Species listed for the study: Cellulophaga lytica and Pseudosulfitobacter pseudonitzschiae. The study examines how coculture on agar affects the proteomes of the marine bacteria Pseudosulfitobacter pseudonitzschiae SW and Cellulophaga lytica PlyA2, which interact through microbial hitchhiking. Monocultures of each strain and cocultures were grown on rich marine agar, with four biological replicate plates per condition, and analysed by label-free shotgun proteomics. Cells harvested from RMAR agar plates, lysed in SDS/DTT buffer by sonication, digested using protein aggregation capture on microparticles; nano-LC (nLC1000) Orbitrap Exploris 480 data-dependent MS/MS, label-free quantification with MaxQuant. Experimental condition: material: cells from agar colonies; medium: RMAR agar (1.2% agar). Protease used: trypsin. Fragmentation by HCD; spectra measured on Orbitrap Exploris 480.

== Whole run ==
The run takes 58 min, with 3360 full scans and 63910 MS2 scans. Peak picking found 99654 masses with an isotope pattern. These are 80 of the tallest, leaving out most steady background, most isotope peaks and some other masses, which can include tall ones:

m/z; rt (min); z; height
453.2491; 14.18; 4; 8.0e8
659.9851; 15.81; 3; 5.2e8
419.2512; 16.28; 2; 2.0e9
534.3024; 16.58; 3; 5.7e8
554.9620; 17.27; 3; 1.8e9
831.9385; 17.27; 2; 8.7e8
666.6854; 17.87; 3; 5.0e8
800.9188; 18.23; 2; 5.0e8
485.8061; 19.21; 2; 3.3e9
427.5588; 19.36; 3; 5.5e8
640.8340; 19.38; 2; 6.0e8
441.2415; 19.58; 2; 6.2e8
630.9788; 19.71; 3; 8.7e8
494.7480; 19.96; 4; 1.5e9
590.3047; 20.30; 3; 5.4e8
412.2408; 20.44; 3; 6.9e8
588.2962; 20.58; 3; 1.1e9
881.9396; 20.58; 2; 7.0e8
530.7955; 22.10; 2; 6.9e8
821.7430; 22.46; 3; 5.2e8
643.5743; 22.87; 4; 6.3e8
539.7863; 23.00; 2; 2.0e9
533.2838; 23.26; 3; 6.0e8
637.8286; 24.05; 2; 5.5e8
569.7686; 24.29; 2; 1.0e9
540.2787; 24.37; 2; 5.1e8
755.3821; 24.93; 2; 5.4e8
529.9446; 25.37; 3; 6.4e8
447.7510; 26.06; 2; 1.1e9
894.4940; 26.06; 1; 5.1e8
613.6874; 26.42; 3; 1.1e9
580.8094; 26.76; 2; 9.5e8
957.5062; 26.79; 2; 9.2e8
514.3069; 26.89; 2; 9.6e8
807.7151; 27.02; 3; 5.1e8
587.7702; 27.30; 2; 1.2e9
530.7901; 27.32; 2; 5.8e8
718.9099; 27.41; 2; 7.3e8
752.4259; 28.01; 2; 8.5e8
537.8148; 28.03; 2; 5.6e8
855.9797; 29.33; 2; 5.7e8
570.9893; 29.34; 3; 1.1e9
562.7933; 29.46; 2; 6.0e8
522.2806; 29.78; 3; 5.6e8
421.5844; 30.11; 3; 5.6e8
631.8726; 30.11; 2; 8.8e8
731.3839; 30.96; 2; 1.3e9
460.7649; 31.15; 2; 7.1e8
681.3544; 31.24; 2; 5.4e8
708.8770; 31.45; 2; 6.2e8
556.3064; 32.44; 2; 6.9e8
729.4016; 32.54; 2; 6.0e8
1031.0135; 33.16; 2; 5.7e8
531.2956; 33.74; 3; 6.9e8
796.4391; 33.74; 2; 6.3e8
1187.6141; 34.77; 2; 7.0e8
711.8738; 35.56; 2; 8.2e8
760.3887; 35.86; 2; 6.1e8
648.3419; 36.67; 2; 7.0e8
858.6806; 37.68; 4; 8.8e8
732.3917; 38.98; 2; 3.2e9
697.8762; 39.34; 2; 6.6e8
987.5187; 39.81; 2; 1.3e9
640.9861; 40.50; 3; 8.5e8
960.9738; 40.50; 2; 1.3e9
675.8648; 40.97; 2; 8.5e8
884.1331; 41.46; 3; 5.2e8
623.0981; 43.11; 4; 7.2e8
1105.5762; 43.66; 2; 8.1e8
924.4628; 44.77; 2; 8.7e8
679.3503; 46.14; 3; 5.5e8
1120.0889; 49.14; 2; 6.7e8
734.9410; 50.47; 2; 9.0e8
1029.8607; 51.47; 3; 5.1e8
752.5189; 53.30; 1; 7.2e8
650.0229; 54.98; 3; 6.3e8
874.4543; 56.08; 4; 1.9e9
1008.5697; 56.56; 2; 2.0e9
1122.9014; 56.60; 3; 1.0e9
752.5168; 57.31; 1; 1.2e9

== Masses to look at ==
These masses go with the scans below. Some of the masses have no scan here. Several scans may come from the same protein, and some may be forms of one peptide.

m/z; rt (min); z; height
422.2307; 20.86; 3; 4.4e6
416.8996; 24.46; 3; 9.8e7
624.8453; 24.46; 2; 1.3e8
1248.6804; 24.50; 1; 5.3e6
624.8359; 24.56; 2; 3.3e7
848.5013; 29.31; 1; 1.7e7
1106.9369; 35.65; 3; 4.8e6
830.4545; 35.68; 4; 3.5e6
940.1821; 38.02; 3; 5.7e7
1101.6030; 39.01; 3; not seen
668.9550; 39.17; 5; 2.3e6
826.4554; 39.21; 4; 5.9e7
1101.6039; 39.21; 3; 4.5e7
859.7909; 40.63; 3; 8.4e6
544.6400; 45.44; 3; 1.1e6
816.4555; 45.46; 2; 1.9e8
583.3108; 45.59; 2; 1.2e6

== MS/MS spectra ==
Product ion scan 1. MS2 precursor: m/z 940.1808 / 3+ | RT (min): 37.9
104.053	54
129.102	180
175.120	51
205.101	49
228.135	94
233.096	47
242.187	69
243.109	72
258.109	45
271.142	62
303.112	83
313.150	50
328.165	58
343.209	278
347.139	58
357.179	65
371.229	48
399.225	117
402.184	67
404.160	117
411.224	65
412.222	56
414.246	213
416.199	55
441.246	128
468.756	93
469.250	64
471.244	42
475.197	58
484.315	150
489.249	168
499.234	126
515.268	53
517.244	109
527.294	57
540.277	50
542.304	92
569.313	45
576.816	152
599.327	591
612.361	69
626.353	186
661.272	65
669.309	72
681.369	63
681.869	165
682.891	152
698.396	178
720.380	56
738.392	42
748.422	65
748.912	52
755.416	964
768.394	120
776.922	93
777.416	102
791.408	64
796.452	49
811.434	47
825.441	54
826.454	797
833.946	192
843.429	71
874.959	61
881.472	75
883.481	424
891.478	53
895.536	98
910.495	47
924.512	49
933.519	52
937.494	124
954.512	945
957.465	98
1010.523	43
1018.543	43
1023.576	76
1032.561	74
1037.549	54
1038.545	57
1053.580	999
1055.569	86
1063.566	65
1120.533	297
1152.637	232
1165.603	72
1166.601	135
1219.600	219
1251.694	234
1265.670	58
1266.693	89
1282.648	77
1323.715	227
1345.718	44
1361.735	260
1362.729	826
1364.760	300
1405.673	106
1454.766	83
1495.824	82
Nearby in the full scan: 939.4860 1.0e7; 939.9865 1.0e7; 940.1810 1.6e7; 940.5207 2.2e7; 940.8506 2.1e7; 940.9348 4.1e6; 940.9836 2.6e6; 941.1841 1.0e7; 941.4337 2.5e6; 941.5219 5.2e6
Matches: {"IKLEPSQVQEVLMGNVVQAGVGQAPAR": "99%"}
Source protein: acetyl-CoA C-acetyltransferase (Celly_2417, F0RHG8)
Assigned peaks: {"104.053": "Imm-M", "175.120": "y1", "228.135": "int. QV", "242.187": "b2", "258.109": "int. QE", "271.142": "int. GNV", "303.112": "int. MGN", "313.150": "int. PSQ", "343.209": "y3", "357.179": "int. VQE", "371.229": "int. KLE", "402.184": "int. MGNV", "412.222": "int. PSQV", "414.246": "y4", "416.199": "int. LMGN", "441.246": "int. NVVQ", "469.250": "y10-17^2", "484.315": "b4", "527.294": "y11^2", "540.277": "int. PSQVQ", "542.304": "y5", "576.816": "b10^2", "599.327": "y6", "626.353": "b11^2", "681.369": "y7-17", "682.891": "b12^2", "698.396": "y7", "738.392": "y8-17", "748.422": "b13^2", "755.416": "y8", "776.922": "b14^2", "796.452": "b7", "825.441": "b15-17^2", "826.454": "y9", "833.946": "b15^2", "874.959": "b16-17^2", "883.481": "b16^2", "937.494": "y10-17", "954.512": "y10", "1023.576": "b9", "1032.561": "b19^2", "1053.580": "y11", "1152.637": "b10", "1251.694": "b11", "1266.693": "y13", "1323.715": "y14", "1454.766": "y15", "1495.824": "b13"}
Probable co-eluting peptide: TMNQWVYNGFEVTYK [z=2] - b2 233.096, b3 347.139, y3 411.224, b4 475.197, b5 661.272, y7 843.429, y8 957.465, y9 1120.533, y10 1219.600, y11 1405.673

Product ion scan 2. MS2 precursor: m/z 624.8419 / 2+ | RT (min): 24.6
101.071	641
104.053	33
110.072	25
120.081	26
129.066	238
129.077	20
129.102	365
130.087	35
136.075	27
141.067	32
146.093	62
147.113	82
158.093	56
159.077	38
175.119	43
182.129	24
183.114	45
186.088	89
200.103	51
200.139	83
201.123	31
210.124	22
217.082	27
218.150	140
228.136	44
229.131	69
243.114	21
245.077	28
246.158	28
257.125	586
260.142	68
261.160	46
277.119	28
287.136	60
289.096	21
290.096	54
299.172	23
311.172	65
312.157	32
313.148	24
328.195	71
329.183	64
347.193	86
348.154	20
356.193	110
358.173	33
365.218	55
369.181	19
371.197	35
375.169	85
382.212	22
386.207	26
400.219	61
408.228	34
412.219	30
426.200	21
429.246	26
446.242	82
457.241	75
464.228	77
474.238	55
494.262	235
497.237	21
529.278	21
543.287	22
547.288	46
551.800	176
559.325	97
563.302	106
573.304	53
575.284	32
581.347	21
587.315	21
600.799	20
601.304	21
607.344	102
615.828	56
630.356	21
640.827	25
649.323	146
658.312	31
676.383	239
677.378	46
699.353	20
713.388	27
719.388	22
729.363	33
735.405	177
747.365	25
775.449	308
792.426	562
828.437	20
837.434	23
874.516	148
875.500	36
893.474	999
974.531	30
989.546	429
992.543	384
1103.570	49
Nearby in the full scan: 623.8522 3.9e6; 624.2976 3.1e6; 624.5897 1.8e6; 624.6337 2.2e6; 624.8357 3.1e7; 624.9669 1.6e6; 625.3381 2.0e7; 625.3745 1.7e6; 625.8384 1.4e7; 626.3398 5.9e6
Matches: {"MKDVVIVSMAR": "90%"}
Source protein: acetyl-CoA C-acetyltransferase (Celly_2417, F0RHG8)
Assigned peaks: {"104.053": "Imm-M", "158.093": "y1-17", "175.119": "y1", "229.131": "y2-17", "243.114": "b2-17", "246.158": "y2", "260.142": "b2", "375.169": "b3", "429.246": "y8-17^2", "446.242": "a4", "464.228": "y4", "474.238": "b4", "529.278": "b10-17^2", "559.325": "y10^2", "563.302": "y5", "573.304": "b5", "615.828": "p-18^2", "676.383": "y6", "775.449": "y7", "874.516": "y8", "989.546": "y9"}
Probable co-eluting peptide: GAQVTGGAIFEAK [z=2] - b2 129.066, y1 147.113, y2 218.150, b3 257.125, y3 347.193, b4 356.193, b5 457.241, y4 494.262, y5 607.344, y7 735.405, y8 792.426, y9 893.474, y10 992.543

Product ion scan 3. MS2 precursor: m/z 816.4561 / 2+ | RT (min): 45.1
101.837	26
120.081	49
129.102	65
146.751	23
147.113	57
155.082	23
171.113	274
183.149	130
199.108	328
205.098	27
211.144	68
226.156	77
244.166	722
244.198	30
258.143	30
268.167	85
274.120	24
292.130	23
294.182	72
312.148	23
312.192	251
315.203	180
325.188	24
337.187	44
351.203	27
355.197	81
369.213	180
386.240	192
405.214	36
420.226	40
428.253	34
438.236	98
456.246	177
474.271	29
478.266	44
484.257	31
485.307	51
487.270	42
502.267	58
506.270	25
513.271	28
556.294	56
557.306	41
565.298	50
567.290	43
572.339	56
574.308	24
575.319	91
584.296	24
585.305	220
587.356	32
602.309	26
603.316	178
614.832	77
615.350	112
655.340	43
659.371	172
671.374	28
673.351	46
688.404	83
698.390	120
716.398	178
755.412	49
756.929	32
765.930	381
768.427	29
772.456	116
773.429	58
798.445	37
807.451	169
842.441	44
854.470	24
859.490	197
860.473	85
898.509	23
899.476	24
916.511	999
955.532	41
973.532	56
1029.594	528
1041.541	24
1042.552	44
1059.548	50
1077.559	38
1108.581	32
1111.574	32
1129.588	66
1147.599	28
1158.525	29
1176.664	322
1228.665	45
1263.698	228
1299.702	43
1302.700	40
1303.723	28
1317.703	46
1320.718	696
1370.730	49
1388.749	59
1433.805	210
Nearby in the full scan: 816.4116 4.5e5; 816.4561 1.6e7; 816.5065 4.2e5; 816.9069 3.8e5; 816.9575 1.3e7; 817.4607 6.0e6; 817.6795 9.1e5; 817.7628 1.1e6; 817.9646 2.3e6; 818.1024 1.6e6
Matches: {"TPIGSFLGSLSSVAAPK": "99%"}
Source protein: acetyl-CoA C-acetyltransferase (Celly_2417, F0RHG8)
Assigned peaks: {"120.081": "Imm-F", "129.102": "y1-18", "147.113": "y1", "171.113": "a2", "183.149": "int. PI-28", "199.108": "b2", "211.144": "int. PI", "226.156": "y2-18", "244.166": "y2", "258.143": "int. IGS", "268.167": "int. PIG", "274.120": "int. GSF-18", "292.130": "int. GSF", "294.182": "b3-18", "312.192": "b3", "315.203": "y3", "351.203": "b4-18", "355.197": "int. PIGS", "369.213": "b4", "386.240": "y4", "405.214": "int. IGSF", "428.253": "a5", "438.236": "b5-18", "456.246": "b5", "485.307": "y5", "502.267": "int. PIGSF", "572.339": "y6", "575.319": "a6", "585.305": "b6-18", "603.316": "b6", "615.350": "int. PIGSFL", "659.371": "y7", "688.404": "a7", "698.390": "b7-18", "716.398": "b7", "755.412": "b8-18", "756.929": "y16-18^2", "765.930": "y16^2", "772.456": "y8", "807.451": "p-18^2", "842.441": "b9-18", "859.490": "y9", "898.509": "y10-18", "899.476": "y10-17", "916.511": "y10", "955.532": "b10-18", "973.532": "b10", "1029.594": "y11", "1042.552": "b11-18", "1129.588": "b12-18", "1147.599": "b12", "1176.664": "y12", "1228.665": "b13-18", "1263.698": "y13", "1299.702": "b14-18", "1302.700": "y14-18", "1317.703": "b14", "1320.718": "y14", "1370.730": "b15-18", "1388.749": "b15", "1433.805": "y15"}

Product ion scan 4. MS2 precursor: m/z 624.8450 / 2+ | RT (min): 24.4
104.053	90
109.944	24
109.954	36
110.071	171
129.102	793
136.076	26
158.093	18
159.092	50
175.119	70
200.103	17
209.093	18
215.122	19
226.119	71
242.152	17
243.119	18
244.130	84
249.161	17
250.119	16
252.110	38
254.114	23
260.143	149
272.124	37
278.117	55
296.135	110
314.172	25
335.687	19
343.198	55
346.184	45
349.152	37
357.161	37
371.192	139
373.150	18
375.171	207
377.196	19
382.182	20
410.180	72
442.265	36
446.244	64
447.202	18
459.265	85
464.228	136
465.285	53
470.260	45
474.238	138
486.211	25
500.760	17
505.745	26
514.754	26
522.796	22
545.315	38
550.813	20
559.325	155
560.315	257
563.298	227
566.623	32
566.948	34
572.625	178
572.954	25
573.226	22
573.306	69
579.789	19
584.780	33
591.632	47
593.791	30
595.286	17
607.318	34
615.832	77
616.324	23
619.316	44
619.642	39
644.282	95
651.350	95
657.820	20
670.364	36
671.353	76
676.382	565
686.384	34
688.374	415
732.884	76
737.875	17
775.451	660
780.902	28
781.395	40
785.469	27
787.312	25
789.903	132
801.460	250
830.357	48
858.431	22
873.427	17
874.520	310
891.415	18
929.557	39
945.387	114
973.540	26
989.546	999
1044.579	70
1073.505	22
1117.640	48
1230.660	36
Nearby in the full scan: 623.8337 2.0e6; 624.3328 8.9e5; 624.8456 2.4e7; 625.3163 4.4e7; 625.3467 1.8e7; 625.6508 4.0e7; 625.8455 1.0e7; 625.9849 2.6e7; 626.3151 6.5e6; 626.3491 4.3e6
The same precursor as scan 2 and at about the same time. The peaks in common include that scan's y1, y4, y5, y6, y7, y8, y9 and y10^2.
Matches: {"MKDVVIVSMAR": "99%"}
Source protein: acetyl-CoA C-acetyltransferase (Celly_2417, F0RHG8)
Assigned peaks: {"104.053": "Imm-M", "158.093": "y1-17", "175.119": "y1", "243.119": "b2-17", "244.130": "int. KD", "260.143": "b2", "314.172": "int. DVV", "343.198": "int. KDV", "357.161": "b3-18", "375.171": "b3", "377.196": "y3", "442.265": "int. KDVV", "446.244": "a4", "447.202": "y4-17", "464.228": "y4", "474.238": "b4", "545.315": "a5", "550.813": "y10-17^2", "559.325": "y10^2", "563.298": "y5", "573.306": "b5", "676.382": "y6", "775.451": "y7", "874.520": "y8", "989.546": "y9", "1117.640": "y10"}
Probable co-eluting peptide: TGHNYAWDKLQTINGR [z=3] - b3 296.135, y3 346.184, b4 410.180, y4 459.265, y5 560.315, b6 644.282, y6 688.374, y7 801.460, b7 830.357, y8 929.557, b8 945.387, y9 1044.579, y10 1230.660

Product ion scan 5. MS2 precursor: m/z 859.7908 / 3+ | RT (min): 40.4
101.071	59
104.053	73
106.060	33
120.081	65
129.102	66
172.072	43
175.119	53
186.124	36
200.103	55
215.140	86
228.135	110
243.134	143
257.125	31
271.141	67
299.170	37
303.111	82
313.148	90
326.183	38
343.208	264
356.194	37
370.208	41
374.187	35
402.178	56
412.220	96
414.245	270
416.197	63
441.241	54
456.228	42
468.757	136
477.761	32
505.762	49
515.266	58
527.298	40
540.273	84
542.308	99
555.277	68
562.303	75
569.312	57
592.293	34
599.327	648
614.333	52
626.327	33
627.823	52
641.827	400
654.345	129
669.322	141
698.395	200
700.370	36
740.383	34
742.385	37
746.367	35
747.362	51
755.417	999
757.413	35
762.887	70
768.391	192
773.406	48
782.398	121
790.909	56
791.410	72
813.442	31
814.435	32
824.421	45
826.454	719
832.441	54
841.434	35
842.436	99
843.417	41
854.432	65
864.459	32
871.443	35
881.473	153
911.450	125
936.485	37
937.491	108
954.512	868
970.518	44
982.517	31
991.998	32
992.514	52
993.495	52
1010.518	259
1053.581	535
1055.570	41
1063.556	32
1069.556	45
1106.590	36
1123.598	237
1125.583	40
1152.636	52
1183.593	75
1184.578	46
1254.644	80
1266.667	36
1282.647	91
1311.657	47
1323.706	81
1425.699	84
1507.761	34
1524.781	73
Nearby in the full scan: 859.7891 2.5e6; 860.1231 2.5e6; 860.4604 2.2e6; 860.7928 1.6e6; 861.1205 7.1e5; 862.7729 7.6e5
Compared with scan 1, the neutral mass is about 241.17 Da lighter. Recurring here: that scan's y6, y7, y8, y9, y10, y11, y11^2 and y14. Shifted by that mass: that scan's b7 to 555.277 (b5 here), b9 to 782.398 (b7 here), b10 to 911.450 (b8 here), b11 to 1010.518 (b9 here), b13 to 1254.644 (b11 here).
Matches: {"LEPSQVQEVLMGNVVQAGVGQAPAR": "99%"}
Source protein: acetyl-CoA C-acetyltransferase (Celly_2417, F0RHG8)
Assigned peaks: {"101.071": "Imm-Q", "104.053": "Imm-M", "172.072": "int. GN", "175.119": "y1", "200.103": "int. QA", "215.140": "a2", "228.135": "int. QV", "243.134": "b2", "257.125": "int. QAG", "271.141": "int. GNV", "299.170": "int. VQA", "303.111": "int. MGN", "313.148": "int. PSQ", "326.183": "y3-17", "343.208": "y3", "356.194": "int. QVQ", "370.208": "int. GNVV", "402.178": "int. MGNV", "412.220": "int. PSQV", "414.245": "y4", "416.197": "int. LMGN", "477.761": "y10^2", "527.298": "y11^2", "542.308": "y5", "555.277": "b5", "599.327": "y6", "654.345": "b6", "669.322": "int. PSQVQE", "698.395": "y7", "755.417": "y8", "782.398": "b7", "826.454": "y9", "911.450": "b8", "937.491": "y10-17", "954.512": "y10", "982.517": "a9", "992.514": "b9-18", "993.495": "b9-17", "1010.518": "b9", "1053.581": "y11", "1123.598": "b10", "1152.636": "y12", "1254.644": "b11", "1311.657": "b12", "1323.706": "y14", "1425.699": "b13", "1507.761": "b14-17", "1524.781": "b14"}

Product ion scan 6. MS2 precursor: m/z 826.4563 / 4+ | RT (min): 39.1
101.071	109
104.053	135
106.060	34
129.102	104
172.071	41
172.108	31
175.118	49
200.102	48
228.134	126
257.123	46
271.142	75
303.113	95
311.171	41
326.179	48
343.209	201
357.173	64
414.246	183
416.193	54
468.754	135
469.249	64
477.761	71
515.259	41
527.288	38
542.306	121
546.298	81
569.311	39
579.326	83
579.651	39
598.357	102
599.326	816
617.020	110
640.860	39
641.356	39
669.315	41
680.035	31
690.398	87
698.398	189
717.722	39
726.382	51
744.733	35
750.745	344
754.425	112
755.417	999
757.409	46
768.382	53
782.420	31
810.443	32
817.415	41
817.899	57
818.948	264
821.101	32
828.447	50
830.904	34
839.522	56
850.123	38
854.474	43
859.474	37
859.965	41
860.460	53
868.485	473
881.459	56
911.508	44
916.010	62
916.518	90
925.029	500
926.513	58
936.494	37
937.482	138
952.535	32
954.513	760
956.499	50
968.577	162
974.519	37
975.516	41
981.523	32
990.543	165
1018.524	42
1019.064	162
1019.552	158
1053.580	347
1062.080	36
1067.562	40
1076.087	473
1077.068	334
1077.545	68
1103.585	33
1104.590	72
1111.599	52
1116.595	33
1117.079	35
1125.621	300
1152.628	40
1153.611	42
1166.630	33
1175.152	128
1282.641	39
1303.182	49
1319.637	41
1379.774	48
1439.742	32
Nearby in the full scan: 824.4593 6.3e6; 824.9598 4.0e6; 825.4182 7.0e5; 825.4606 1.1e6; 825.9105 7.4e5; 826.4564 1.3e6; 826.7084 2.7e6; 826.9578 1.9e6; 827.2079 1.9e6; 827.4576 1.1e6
Compared with scan 1, this peptide measures about 484.28 Da heavier. The peaks in common include that scan's y4, y5, y6, y7, y8, y10, y11 and y11^2. Shifted by that mass, divided by the ion's charge: that scan's b4 to 968.577 (b9 here), b10^2 to 818.948 (b15^2 here), b11^2 to 868.485 (b16^2 here), b12^2 to 925.029 (b17^2 here), b13^2 to 990.543 (b18^2 here).
Matches: {"GALDKIKLEPSQVQEVLMGNVVQAGVGQAPAR": "99%"}
Source protein: acetyl-CoA C-acetyltransferase (Celly_2417, F0RHG8)
Assigned peaks: {"101.071": "a2", "104.053": "Imm-M", "172.071": "int. GN", "172.108": "y3^2", "175.118": "y1", "200.102": "int. QA", "228.134": "int. QV", "257.123": "int. QAG", "271.142": "int. GNV", "303.113": "int. MGN", "326.179": "y3-17", "343.209": "y3", "357.173": "b4", "414.246": "y4", "416.193": "int. LMGN", "469.249": "y10-17^2", "477.761": "y10^2", "527.288": "y11^2", "542.306": "y5", "546.298": "b15^3", "579.326": "b16^3", "598.357": "b6", "599.326": "y6", "617.020": "b17^3", "640.860": "b12^2", "641.356": "b12^2 13C", "690.398": "b13^2", "698.398": "y7", "717.722": "b20^3", "750.745": "b21^3", "754.425": "b14^2", "755.417": "y8", "810.443": "b15-17^2", "818.948": "b15^2", "839.522": "b8", "850.123": "b24^3", "859.474": "b16-18^2", "859.965": "b16-17^2", "860.460": "b16-17^2 13C", "868.485": "b16^2", "916.010": "b17-18^2", "916.518": "b17-17^2", "925.029": "b17^2", "937.482": "y10-17", "954.513": "y10", "968.577": "b9", "981.523": "b18-18^2", "990.543": "b18^2", "1019.064": "b19^2", "1053.580": "y11", "1067.562": "b20-17^2", "1076.087": "b20^2", "1116.595": "b21-18^2", "1117.079": "b21-17^2", "1125.621": "b21^2", "1152.628": "y12", "1166.630": "b22-17^2", "1175.152": "b22^2", "1303.182": "b25^2", "1379.774": "b13"}

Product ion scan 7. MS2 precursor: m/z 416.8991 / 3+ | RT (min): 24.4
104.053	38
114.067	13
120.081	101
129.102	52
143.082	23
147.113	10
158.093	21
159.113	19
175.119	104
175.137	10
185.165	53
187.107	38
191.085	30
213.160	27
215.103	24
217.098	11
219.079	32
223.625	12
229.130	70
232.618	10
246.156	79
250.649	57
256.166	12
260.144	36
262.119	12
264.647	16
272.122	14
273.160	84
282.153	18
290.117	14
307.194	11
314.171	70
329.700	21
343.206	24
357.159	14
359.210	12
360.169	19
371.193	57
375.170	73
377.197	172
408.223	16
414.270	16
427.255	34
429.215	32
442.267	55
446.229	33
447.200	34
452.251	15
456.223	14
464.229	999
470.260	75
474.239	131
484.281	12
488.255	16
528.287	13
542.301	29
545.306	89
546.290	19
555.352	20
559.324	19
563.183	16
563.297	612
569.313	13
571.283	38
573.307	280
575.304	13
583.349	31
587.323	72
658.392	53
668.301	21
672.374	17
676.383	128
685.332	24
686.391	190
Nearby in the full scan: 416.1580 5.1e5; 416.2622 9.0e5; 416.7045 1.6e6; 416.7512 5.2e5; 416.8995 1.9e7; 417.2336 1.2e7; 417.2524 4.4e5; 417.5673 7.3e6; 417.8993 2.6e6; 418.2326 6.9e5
Same neutral mass as scan 4, in a different charge state and at about the same time. The peaks in common include that scan's b4, b5, y1, y3, y4, y5, y6 and y10^2.
Matches: {"MKDVVIVSMAR": "99%"}
Source protein: acetyl-CoA C-acetyltransferase (Celly_2417, F0RHG8)
Assigned peaks: {"104.053": "Imm-M", "158.093": "y1-17", "159.113": "int. VS-28", "175.119": "y1", "185.165": "int. VI-28", "187.107": "int. VS", "191.085": "int. SM-28", "213.160": "int. VI", "215.103": "int. DV", "219.079": "int. SM", "229.130": "y2-17", "232.618": "y4^2", "246.156": "y2", "260.144": "b2", "282.153": "y5^2", "290.117": "int. SMA", "314.171": "int. DVV", "357.159": "b3-18", "360.169": "y3-17", "375.170": "b3", "377.197": "y3", "427.255": "int. DVVI", "442.267": "int. KDVV", "447.200": "y4-17", "456.223": "b4-18", "464.229": "y4", "474.239": "b4", "559.324": "y10^2", "563.297": "y5", "573.307": "b5", "658.392": "a6", "676.383": "y6", "686.391": "b6"}

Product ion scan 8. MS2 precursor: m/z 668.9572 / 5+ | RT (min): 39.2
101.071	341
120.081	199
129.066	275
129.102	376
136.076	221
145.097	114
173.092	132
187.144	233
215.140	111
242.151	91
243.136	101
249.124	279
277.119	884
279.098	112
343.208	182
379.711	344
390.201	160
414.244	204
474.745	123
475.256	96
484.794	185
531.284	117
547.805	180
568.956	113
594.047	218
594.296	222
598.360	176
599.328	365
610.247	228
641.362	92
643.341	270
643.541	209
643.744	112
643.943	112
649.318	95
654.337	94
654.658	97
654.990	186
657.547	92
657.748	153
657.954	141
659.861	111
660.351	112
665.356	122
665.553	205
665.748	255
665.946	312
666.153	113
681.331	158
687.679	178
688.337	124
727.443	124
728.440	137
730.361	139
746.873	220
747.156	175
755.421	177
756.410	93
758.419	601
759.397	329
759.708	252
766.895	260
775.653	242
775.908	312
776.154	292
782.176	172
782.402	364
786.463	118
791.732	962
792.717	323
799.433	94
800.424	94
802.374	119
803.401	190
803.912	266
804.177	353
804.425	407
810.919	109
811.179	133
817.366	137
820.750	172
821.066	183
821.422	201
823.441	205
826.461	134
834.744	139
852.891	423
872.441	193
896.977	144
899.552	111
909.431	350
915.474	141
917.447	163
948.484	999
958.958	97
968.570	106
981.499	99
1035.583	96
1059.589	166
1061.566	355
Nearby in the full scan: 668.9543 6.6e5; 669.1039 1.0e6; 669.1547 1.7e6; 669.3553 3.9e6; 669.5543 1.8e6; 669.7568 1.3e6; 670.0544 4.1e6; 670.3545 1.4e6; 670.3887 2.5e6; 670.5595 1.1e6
Matches: no reliable match

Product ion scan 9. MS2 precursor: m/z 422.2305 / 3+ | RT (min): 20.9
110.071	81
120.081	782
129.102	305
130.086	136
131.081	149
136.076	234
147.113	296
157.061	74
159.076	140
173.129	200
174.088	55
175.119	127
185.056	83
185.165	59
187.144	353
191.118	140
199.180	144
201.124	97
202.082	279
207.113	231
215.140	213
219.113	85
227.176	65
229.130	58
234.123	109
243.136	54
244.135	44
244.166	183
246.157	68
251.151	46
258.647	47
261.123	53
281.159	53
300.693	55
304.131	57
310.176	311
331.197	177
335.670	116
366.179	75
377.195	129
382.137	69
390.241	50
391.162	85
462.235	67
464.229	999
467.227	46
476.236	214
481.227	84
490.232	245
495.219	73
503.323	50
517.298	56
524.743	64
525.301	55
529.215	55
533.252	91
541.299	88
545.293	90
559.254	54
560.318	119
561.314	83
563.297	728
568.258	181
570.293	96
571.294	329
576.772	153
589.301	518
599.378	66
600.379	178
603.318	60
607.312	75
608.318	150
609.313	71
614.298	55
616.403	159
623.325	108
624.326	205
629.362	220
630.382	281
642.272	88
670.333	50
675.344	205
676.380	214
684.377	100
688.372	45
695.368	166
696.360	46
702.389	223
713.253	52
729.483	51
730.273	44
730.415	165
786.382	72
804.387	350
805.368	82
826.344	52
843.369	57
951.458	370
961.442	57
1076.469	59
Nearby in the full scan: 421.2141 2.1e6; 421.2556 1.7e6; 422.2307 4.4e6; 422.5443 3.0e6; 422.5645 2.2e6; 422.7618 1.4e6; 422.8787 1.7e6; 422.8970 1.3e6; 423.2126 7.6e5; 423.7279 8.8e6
Compared with scan 7, this peptide measures about 15.99 Da heavier. The peaks in common include that scan's y1, y2, y3, y4, y5 and y6. Shifted by that mass: scan 7's b3 to 391.162, b4 to 490.232, b5 to 589.301, b6 to 702.389.
Matches: {"M(ox)KDVVIVSMAR": "99%"}
Source protein: acetyl-CoA C-acetyltransferase (Celly_2417, F0RHG8)
Assigned peaks: {"175.119": "y1", "229.130": "y2-17", "246.157": "y2", "377.195": "y3", "391.162": "b3", "464.229": "y4", "490.232": "b4", "525.301": "b5-64", "545.293": "y5-18", "563.297": "y5", "571.294": "b5-18", "589.301": "b5", "676.380": "y6", "684.377": "b6-18", "702.389": "b6"}
Probable co-eluting peptide: LSNFEDHIYK [z=3] - y1 147.113, b2 201.124, y2 310.176, b4 462.235, y4 560.318, y5 675.344, y6 804.387, y7 951.458

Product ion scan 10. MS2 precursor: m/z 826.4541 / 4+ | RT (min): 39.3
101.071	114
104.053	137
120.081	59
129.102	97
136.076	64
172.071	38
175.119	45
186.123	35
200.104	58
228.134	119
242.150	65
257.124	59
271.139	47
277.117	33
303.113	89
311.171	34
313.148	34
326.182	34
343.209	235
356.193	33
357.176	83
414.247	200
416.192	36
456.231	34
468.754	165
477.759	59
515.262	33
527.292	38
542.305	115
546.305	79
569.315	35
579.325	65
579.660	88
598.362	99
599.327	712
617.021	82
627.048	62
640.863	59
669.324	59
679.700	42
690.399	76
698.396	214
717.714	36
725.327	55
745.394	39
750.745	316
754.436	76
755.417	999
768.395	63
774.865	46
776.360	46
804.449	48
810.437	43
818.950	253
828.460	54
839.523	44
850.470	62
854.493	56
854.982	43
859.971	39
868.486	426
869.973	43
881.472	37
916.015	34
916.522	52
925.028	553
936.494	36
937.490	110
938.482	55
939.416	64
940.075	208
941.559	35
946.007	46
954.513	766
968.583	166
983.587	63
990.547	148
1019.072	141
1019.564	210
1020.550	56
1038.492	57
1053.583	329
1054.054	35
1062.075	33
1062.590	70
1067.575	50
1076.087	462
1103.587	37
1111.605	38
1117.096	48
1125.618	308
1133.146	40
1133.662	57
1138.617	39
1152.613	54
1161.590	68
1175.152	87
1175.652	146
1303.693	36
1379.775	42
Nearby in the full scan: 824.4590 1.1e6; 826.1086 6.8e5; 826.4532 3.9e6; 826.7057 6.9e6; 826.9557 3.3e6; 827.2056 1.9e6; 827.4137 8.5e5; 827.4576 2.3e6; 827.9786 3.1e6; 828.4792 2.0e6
The same precursor as scan 6 and at about the same time. Recurring here: that scan's y5, y6, y7, y8, y10, y10^2, y11 and y11^2.
Matches: {"GALDKIKLEPSQVQEVLMGNVVQAGVGQAPAR": "99%"}
Source protein: acetyl-CoA C-acetyltransferase (Celly_2417, F0RHG8)
Assigned peaks: {"101.071": "a2", "104.053": "Imm-M", "172.071": "int. GN", "175.119": "y1", "200.104": "int. QA", "228.134": "int. QV", "242.150": "b3", "257.124": "int. QAG", "271.139": "int. GNV", "303.113": "int. MGN", "313.148": "int. PSQ", "326.182": "y3-17", "343.209": "y3", "356.193": "int. QVQ", "357.176": "b4", "414.247": "y4", "477.759": "y10^2", "527.292": "y11^2", "542.305": "y5", "546.305": "b15^3", "579.325": "b16^3", "579.660": "b16^3 13C", "598.362": "b6", "599.327": "y6", "617.021": "b17^3", "640.863": "b12^2", "669.324": "int. PSQVQE", "679.700": "b19^3", "690.399": "b13^2", "698.396": "y7", "717.714": "b20^3", "750.745": "b21^3", "754.436": "b14^2", "755.417": "y8", "810.437": "b15-17^2", "818.950": "b15^2", "839.523": "b8", "859.971": "b16-17^2", "868.486": "b16^2", "916.015": "b17-18^2", "916.522": "b17-17^2", "925.028": "b17^2", "937.490": "y10-17", "954.513": "y10", "968.583": "b9", "990.547": "b18^2", "1019.072": "b19^2", "1053.583": "y11", "1067.575": "b20-17^2", "1076.087": "b20^2", "1117.096": "b21-17^2", "1125.618": "b21^2", "1175.152": "b22^2", "1175.652": "b22^2 13C", "1379.775": "b13"}

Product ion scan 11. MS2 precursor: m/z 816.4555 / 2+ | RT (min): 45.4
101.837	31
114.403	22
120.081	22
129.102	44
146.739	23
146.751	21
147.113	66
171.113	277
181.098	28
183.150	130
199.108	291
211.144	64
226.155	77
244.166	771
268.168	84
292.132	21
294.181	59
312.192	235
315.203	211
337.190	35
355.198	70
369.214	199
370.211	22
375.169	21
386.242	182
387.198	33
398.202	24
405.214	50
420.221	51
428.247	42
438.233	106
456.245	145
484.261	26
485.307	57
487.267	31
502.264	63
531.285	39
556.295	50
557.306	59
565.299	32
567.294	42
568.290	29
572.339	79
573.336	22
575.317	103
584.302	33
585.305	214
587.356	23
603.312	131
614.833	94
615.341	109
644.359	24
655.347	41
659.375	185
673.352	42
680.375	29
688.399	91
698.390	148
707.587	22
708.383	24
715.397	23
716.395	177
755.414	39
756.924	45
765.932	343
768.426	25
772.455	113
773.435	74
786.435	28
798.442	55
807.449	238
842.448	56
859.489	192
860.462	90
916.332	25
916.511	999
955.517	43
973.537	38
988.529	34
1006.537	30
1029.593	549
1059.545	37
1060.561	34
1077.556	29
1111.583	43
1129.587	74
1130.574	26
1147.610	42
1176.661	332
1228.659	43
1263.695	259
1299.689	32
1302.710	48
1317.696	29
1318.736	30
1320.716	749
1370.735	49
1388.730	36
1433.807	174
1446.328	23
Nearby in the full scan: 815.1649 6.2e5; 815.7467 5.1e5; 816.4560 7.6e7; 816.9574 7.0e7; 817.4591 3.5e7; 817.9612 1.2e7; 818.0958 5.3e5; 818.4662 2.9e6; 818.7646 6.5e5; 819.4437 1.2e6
Same precursor as scan 3 and at about the same time. Recurring here: scan 3's y9, y10, y11, y12, y13, y14, y15 and y16^2.
Matches: {"TPIGSFLGSLSSVAAPK": "99%"}
Source protein: acetyl-CoA C-acetyltransferase (Celly_2417, F0RHG8)
Assigned peaks: {"120.081": "Imm-F", "129.102": "y1-18", "147.113": "y1", "171.113": "a2", "181.098": "b2-18", "183.150": "int. PI-28", "199.108": "b2", "211.144": "int. PI", "226.155": "y2-18", "244.166": "y2", "268.168": "int. PIG", "292.132": "int. GSF", "294.181": "b3-18", "312.192": "b3", "315.203": "y3", "355.198": "int. PIGS", "369.214": "b4", "386.242": "y4", "405.214": "int. IGSF", "428.247": "a5", "438.233": "b5-18", "456.245": "b5", "485.307": "y5", "502.264": "int. PIGSF", "572.339": "y6", "575.317": "a6", "585.305": "b6-18", "603.312": "b6", "659.375": "y7", "688.399": "a7", "698.390": "b7-18", "716.395": "b7", "755.414": "b8-18", "756.924": "y16-18^2", "765.932": "y16^2", "772.455": "y8", "807.449": "p-18^2", "842.448": "b9-18", "859.489": "y9", "860.462": "b9", "916.511": "y10", "955.517": "b10-18", "973.537": "b10", "1029.593": "y11", "1060.561": "b11", "1129.587": "b12-18", "1147.610": "b12", "1176.661": "y12", "1228.659": "b13-18", "1263.695": "y13", "1299.689": "b14-18", "1302.710": "y14-18", "1317.696": "b14", "1320.716": "y14", "1370.735": "b15-18", "1388.730": "b15", "1433.807": "y15"}

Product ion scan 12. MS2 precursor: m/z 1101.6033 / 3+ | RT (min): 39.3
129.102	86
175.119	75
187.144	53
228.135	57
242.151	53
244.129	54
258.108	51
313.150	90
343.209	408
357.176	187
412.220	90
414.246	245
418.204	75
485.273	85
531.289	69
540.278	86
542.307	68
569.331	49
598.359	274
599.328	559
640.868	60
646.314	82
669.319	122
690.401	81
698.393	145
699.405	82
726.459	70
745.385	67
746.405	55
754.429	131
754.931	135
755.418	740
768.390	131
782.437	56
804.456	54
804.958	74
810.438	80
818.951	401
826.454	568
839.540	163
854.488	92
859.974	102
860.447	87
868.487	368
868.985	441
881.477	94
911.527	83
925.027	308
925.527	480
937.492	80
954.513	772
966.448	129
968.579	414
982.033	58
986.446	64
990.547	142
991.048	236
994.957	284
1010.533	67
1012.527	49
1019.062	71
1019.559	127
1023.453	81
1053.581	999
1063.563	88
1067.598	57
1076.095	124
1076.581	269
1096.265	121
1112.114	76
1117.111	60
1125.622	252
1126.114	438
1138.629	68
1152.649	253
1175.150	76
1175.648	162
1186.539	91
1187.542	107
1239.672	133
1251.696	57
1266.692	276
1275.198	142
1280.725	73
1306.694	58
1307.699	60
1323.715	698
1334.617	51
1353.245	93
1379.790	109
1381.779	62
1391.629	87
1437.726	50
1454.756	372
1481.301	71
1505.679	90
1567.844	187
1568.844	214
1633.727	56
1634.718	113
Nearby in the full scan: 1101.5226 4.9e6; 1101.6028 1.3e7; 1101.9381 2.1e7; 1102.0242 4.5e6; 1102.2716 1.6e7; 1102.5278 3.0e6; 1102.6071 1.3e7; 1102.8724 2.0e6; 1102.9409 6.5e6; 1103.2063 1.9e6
The same neutral mass as scan 10, in a different charge state and at about the same time. The peaks in common include that scan's y3, y4, y5, y6, y7, y8, y10 and y11.
Matches: {"GALDKIKLEPSQVQEVLMGNVVQAGVGQAPAR": "99%"}
Source protein: acetyl-CoA C-acetyltransferase (Celly_2417, F0RHG8)
Assigned peaks: {"175.119": "y1", "228.135": "int. QV", "242.151": "b3", "244.129": "int. DK", "258.108": "int. QE", "313.150": "int. PSQ", "343.209": "y3", "357.176": "b4", "412.220": "int. PSQV", "414.246": "y4", "485.273": "b5", "540.278": "int. PSQVQ", "542.307": "y5", "598.359": "b6", "599.328": "y6", "640.868": "b12^2", "669.319": "int. PSQVQE", "690.401": "b13^2", "698.393": "y7", "726.459": "b7", "754.429": "b14^2", "754.931": "b14^2 13C", "755.418": "y8", "810.438": "b15-17^2", "818.951": "b15^2", "826.454": "y9", "839.540": "b8", "859.974": "b16-17^2", "868.487": "b16^2", "868.985": "b16^2 13C", "925.027": "b17^2", "925.527": "b17^2 13C", "937.492": "y10-17", "954.513": "y10", "968.579": "b9", "982.033": "b18-17^2", "990.547": "b18^2", "991.048": "b18^2 13C", "1019.062": "b19^2", "1019.559": "b19^2 13C", "1053.581": "y11", "1117.111": "b21-17^2", "1125.622": "b21^2", "1126.114": "b21^2 13C", "1175.150": "b22^2", "1175.648": "b22^2 13C", "1266.692": "y13", "1280.725": "b12", "1306.694": "y14-17", "1307.699": "y14-17 13C", "1323.715": "y14", "1379.790": "b13", "1437.726": "y15-17", "1454.756": "y15", "1567.844": "y16", "1568.844": "y16 13C"}

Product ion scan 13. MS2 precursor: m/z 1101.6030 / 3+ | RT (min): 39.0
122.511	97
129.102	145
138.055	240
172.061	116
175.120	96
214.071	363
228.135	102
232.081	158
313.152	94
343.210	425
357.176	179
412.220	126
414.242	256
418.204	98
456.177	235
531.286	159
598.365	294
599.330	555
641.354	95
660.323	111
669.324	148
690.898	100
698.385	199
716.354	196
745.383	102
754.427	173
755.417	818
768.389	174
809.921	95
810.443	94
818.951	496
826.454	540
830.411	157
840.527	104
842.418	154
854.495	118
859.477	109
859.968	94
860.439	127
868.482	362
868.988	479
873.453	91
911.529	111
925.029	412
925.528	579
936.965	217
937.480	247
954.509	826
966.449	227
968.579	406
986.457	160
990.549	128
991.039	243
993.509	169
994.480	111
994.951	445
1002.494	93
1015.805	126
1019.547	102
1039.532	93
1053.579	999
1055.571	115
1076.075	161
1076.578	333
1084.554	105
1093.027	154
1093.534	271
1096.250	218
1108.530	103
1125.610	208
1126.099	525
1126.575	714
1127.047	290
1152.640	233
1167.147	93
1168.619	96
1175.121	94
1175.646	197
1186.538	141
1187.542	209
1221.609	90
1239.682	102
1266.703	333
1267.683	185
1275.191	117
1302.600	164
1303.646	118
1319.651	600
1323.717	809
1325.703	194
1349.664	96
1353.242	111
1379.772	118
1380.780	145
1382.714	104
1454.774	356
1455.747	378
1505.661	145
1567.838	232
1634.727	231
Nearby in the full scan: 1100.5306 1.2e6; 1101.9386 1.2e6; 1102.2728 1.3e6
The same neutral mass as scan 10, at another charge and at about the same time. Shared peaks include that scan's y1, y3, y4, y6, y7, y8, y10 and y11.
Matches: {"GALDKIKLEPSQVQEVLMGNVVQAGVGQAPAR": "99%"}
Source protein: acetyl-CoA C-acetyltransferase (Celly_2417, F0RHG8)
Assigned peaks: {"175.120": "y1", "228.135": "int. QV", "313.152": "int. PSQ", "343.210": "y3", "357.176": "b4", "412.220": "int. PSQV", "414.242": "y4", "598.365": "b6", "599.330": "y6", "669.324": "int. PSQVQE", "698.385": "y7", "754.427": "b14^2", "755.417": "y8", "810.443": "b15-17^2", "818.951": "b15^2", "826.454": "y9", "859.477": "b16-18^2", "859.968": "b16-17^2", "868.482": "b16^2", "868.988": "b16^2 13C", "925.029": "b17^2", "925.528": "b17^2 13C", "937.480": "y10-17", "954.509": "y10", "968.579": "b9", "990.549": "b18^2", "1053.579": "y11", "1076.075": "b20^2", "1076.578": "b20^2 13C", "1125.610": "b21^2", "1152.640": "b11", "1266.703": "y13", "1323.717": "y14", "1353.242": "y26^2", "1379.772": "b13", "1380.780": "b13 13C", "1454.774": "y15", "1567.838": "y16"}

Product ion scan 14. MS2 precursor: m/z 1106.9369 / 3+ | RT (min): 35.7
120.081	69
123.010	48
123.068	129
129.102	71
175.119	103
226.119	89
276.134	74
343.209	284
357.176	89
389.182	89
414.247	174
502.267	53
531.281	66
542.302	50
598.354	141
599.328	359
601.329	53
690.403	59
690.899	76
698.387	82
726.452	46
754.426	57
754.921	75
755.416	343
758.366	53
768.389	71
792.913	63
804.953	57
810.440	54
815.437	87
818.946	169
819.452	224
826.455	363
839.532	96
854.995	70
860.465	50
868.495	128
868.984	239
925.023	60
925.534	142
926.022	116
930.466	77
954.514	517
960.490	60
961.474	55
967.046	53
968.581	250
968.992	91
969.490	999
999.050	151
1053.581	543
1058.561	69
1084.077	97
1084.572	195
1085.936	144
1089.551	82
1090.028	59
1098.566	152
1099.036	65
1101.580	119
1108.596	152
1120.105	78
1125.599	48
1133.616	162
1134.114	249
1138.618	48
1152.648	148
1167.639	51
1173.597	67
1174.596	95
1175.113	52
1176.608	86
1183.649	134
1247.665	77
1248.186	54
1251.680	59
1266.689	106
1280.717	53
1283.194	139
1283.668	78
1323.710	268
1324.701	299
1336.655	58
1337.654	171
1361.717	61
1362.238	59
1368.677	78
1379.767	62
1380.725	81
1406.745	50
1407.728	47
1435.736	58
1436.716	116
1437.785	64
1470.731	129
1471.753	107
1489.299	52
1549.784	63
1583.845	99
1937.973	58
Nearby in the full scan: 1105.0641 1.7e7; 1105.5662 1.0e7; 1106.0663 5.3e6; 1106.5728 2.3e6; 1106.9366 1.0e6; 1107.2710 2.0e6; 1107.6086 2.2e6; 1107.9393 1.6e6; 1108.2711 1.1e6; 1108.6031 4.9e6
Compared with scan 6, the neutral mass is about 15.99 Da heavier. Shared peaks include scan 6's y3, y4, y5, y6, y7, y8, y10 and y11. Shifted by that mass, divided by the ion's charge: scan 6's b20^2 to 1084.077, b21^2 to 1133.616.
Matches: {"GALDKIKLEPSQVQEVLM(ox)GNVVQAGVGQAPAR": "99%"}
Source protein: acetyl-CoA C-acetyltransferase (Celly_2417, F0RHG8)
Assigned peaks: {"175.119": "y1", "343.209": "y3", "357.176": "b4", "414.247": "y4", "542.302": "y5", "598.354": "b6", "599.328": "y6", "690.403": "b13^2", "690.899": "b13^2 13C", "698.387": "y7", "726.452": "b7", "754.426": "b14^2", "754.921": "b14^2 13C", "755.416": "y8", "810.440": "b15-17^2", "818.946": "b15^2", "819.452": "b15^2 13C", "826.455": "y9", "839.532": "b8", "868.495": "b16^2", "925.023": "b17^2", "954.514": "y10", "968.581": "b9", "1053.581": "y11", "1084.077": "b20^2", "1084.572": "b20^2 13C", "1133.616": "b21^2", "1134.114": "b21^2 13C", "1152.648": "b11", "1266.689": "y13", "1280.717": "b12", "1323.710": "y14", "1379.767": "b13", "1380.725": "b27-17^2", "1406.745": "y15-64", "1470.731": "y15", "1583.845": "y16"}

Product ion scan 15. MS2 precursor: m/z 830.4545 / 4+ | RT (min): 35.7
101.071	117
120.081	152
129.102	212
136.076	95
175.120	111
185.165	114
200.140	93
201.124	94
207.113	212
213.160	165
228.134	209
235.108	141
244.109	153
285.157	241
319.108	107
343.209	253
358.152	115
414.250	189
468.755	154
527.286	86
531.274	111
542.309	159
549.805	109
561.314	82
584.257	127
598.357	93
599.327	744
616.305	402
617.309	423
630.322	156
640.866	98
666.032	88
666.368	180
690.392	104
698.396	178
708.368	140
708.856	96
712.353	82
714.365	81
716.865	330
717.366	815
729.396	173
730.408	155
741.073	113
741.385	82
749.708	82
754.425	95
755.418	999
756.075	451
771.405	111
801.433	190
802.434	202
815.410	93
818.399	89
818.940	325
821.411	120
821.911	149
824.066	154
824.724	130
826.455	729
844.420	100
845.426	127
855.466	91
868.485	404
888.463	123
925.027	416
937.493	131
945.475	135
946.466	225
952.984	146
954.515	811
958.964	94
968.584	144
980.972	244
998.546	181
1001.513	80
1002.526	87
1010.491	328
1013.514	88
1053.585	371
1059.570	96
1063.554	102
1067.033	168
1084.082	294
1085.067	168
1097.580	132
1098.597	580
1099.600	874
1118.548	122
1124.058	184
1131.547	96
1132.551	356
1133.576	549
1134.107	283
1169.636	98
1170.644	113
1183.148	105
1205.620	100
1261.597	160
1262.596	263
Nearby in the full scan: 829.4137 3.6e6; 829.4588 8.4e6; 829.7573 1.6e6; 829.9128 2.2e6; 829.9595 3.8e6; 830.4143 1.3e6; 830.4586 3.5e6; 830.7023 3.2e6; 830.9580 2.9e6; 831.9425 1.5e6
Same neutral mass as scan 14, at another charge and at about the same time. Shared peaks include scan 14's y4, y5, y6, y7, y8, y9, y10 and y11.
Matches: {"GALDKIKLEPSQVQEVLM(ox)GNVVQAGVGQAPAR": "99%"}
Source protein: acetyl-CoA C-acetyltransferase (Celly_2417, F0RHG8)
Assigned peaks: {"101.071": "a2", "175.120": "y1", "228.134": "int. AGV", "319.108": "int. M(ox)GN", "343.209": "y3", "414.250": "y4", "542.309": "y5", "598.357": "b6", "599.327": "y6", "640.866": "b12^2", "666.032": "b18^3", "666.368": "b18^3 13C", "698.396": "y7", "754.425": "b14^2", "755.418": "y8", "756.075": "b21^3", "826.455": "y9", "855.466": "b24^3", "868.485": "b16^2", "925.027": "b17^2", "937.493": "y10-17", "954.515": "y10", "968.584": "b9", "998.546": "b18^2", "1053.585": "y11", "1084.082": "b20^2", "1183.148": "b22^2"}
Probable co-eluting peptide: GINLEWTDIPEGTGR [z=2] - b3 285.157, b5 527.286, y6 616.305, y7 729.396, y8 844.420, y10 1131.547

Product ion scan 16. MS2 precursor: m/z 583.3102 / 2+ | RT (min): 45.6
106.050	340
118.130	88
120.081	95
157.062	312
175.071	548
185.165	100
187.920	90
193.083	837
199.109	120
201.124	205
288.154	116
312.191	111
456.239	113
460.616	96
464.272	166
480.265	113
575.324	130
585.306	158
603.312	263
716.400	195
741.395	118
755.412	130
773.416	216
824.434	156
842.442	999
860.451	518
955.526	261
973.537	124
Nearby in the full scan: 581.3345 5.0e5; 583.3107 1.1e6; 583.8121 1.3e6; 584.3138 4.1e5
Compared with scan 11, this peptide measures about 466.29 Da lighter. Shared peaks include that scan's b2, b3, b5, b6, b7, b9 and b10. Moved by the same mass: that scan's y6 to 106.050 (y1 here), y7 to 193.083 (y2 here).
Matches: {"TPIGSFLGSLSS": "98%"}
Source protein: acetyl-CoA C-acetyltransferase (Celly_2417, F0RHG8)
Assigned peaks: {"106.050": "y1", "120.081": "Imm-F", "175.071": "y2-18", "193.083": "y2", "199.109": "b2", "201.124": "int. SL", "288.154": "y3-18", "312.191": "b3", "456.239": "b5", "585.306": "b6-18", "603.312": "b6", "716.400": "b7", "755.412": "b8-18", "773.416": "b8", "842.442": "b9-18", "860.451": "b9", "955.526": "b10-18", "973.537": "b10"}

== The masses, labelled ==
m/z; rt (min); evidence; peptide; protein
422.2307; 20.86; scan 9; M(ox)KDVVIVSMAR; acetyl-CoA C-acetyltransferase (F0RHG8)
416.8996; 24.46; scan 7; MKDVVIVSMAR; acetyl-CoA C-acetyltransferase (F0RHG8)
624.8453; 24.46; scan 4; MKDVVIVSMAR; acetyl-CoA C-acetyltransferase (F0RHG8)
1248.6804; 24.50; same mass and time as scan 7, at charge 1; MKDVVIVSMAR; acetyl-CoA C-acetyltransferase (F0RHG8)
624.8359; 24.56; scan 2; MKDVVIVSMAR; acetyl-CoA C-acetyltransferase (F0RHG8)
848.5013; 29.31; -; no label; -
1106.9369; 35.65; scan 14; GALDKIKLEPSQVQEVLM(ox)GNVVQAGVGQAPAR; acetyl-CoA C-acetyltransferase (F0RHG8)
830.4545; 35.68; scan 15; GALDKIKLEPSQVQEVLM(ox)GNVVQAGVGQAPAR; acetyl-CoA C-acetyltransferase (F0RHG8)
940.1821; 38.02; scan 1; IKLEPSQVQEVLMGNVVQAGVGQAPAR; acetyl-CoA C-acetyltransferase (F0RHG8)
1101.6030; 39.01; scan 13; GALDKIKLEPSQVQEVLMGNVVQAGVGQAPAR; acetyl-CoA C-acetyltransferase (F0RHG8)
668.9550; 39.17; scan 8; no label; -
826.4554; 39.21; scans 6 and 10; GALDKIKLEPSQVQEVLMGNVVQAGVGQAPAR; acetyl-CoA C-acetyltransferase (F0RHG8)
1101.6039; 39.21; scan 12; GALDKIKLEPSQVQEVLMGNVVQAGVGQAPAR; acetyl-CoA C-acetyltransferase (F0RHG8)
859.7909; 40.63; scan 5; LEPSQVQEVLMGNVVQAGVGQAPAR; acetyl-CoA C-acetyltransferase (F0RHG8)
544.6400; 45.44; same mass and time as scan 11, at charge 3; TPIGSFLGSLSSVAAPK; acetyl-CoA C-acetyltransferase (F0RHG8)
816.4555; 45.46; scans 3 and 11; TPIGSFLGSLSSVAAPK; acetyl-CoA C-acetyltransferase (F0RHG8)
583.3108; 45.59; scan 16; TPIGSFLGSLSS; acetyl-CoA C-acetyltransferase (F0RHG8)

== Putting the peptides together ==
- Scans 1, 2, 3, 4, 5, 6, 7, 9, 10, 11, 12, 13, 14, 15 and 16: 6 peptides of acetyl-CoA C-acetyltransferase (Celly_2417, F0RHG8). These scans cover residues 1-28 and 36-67 of its 391 residues.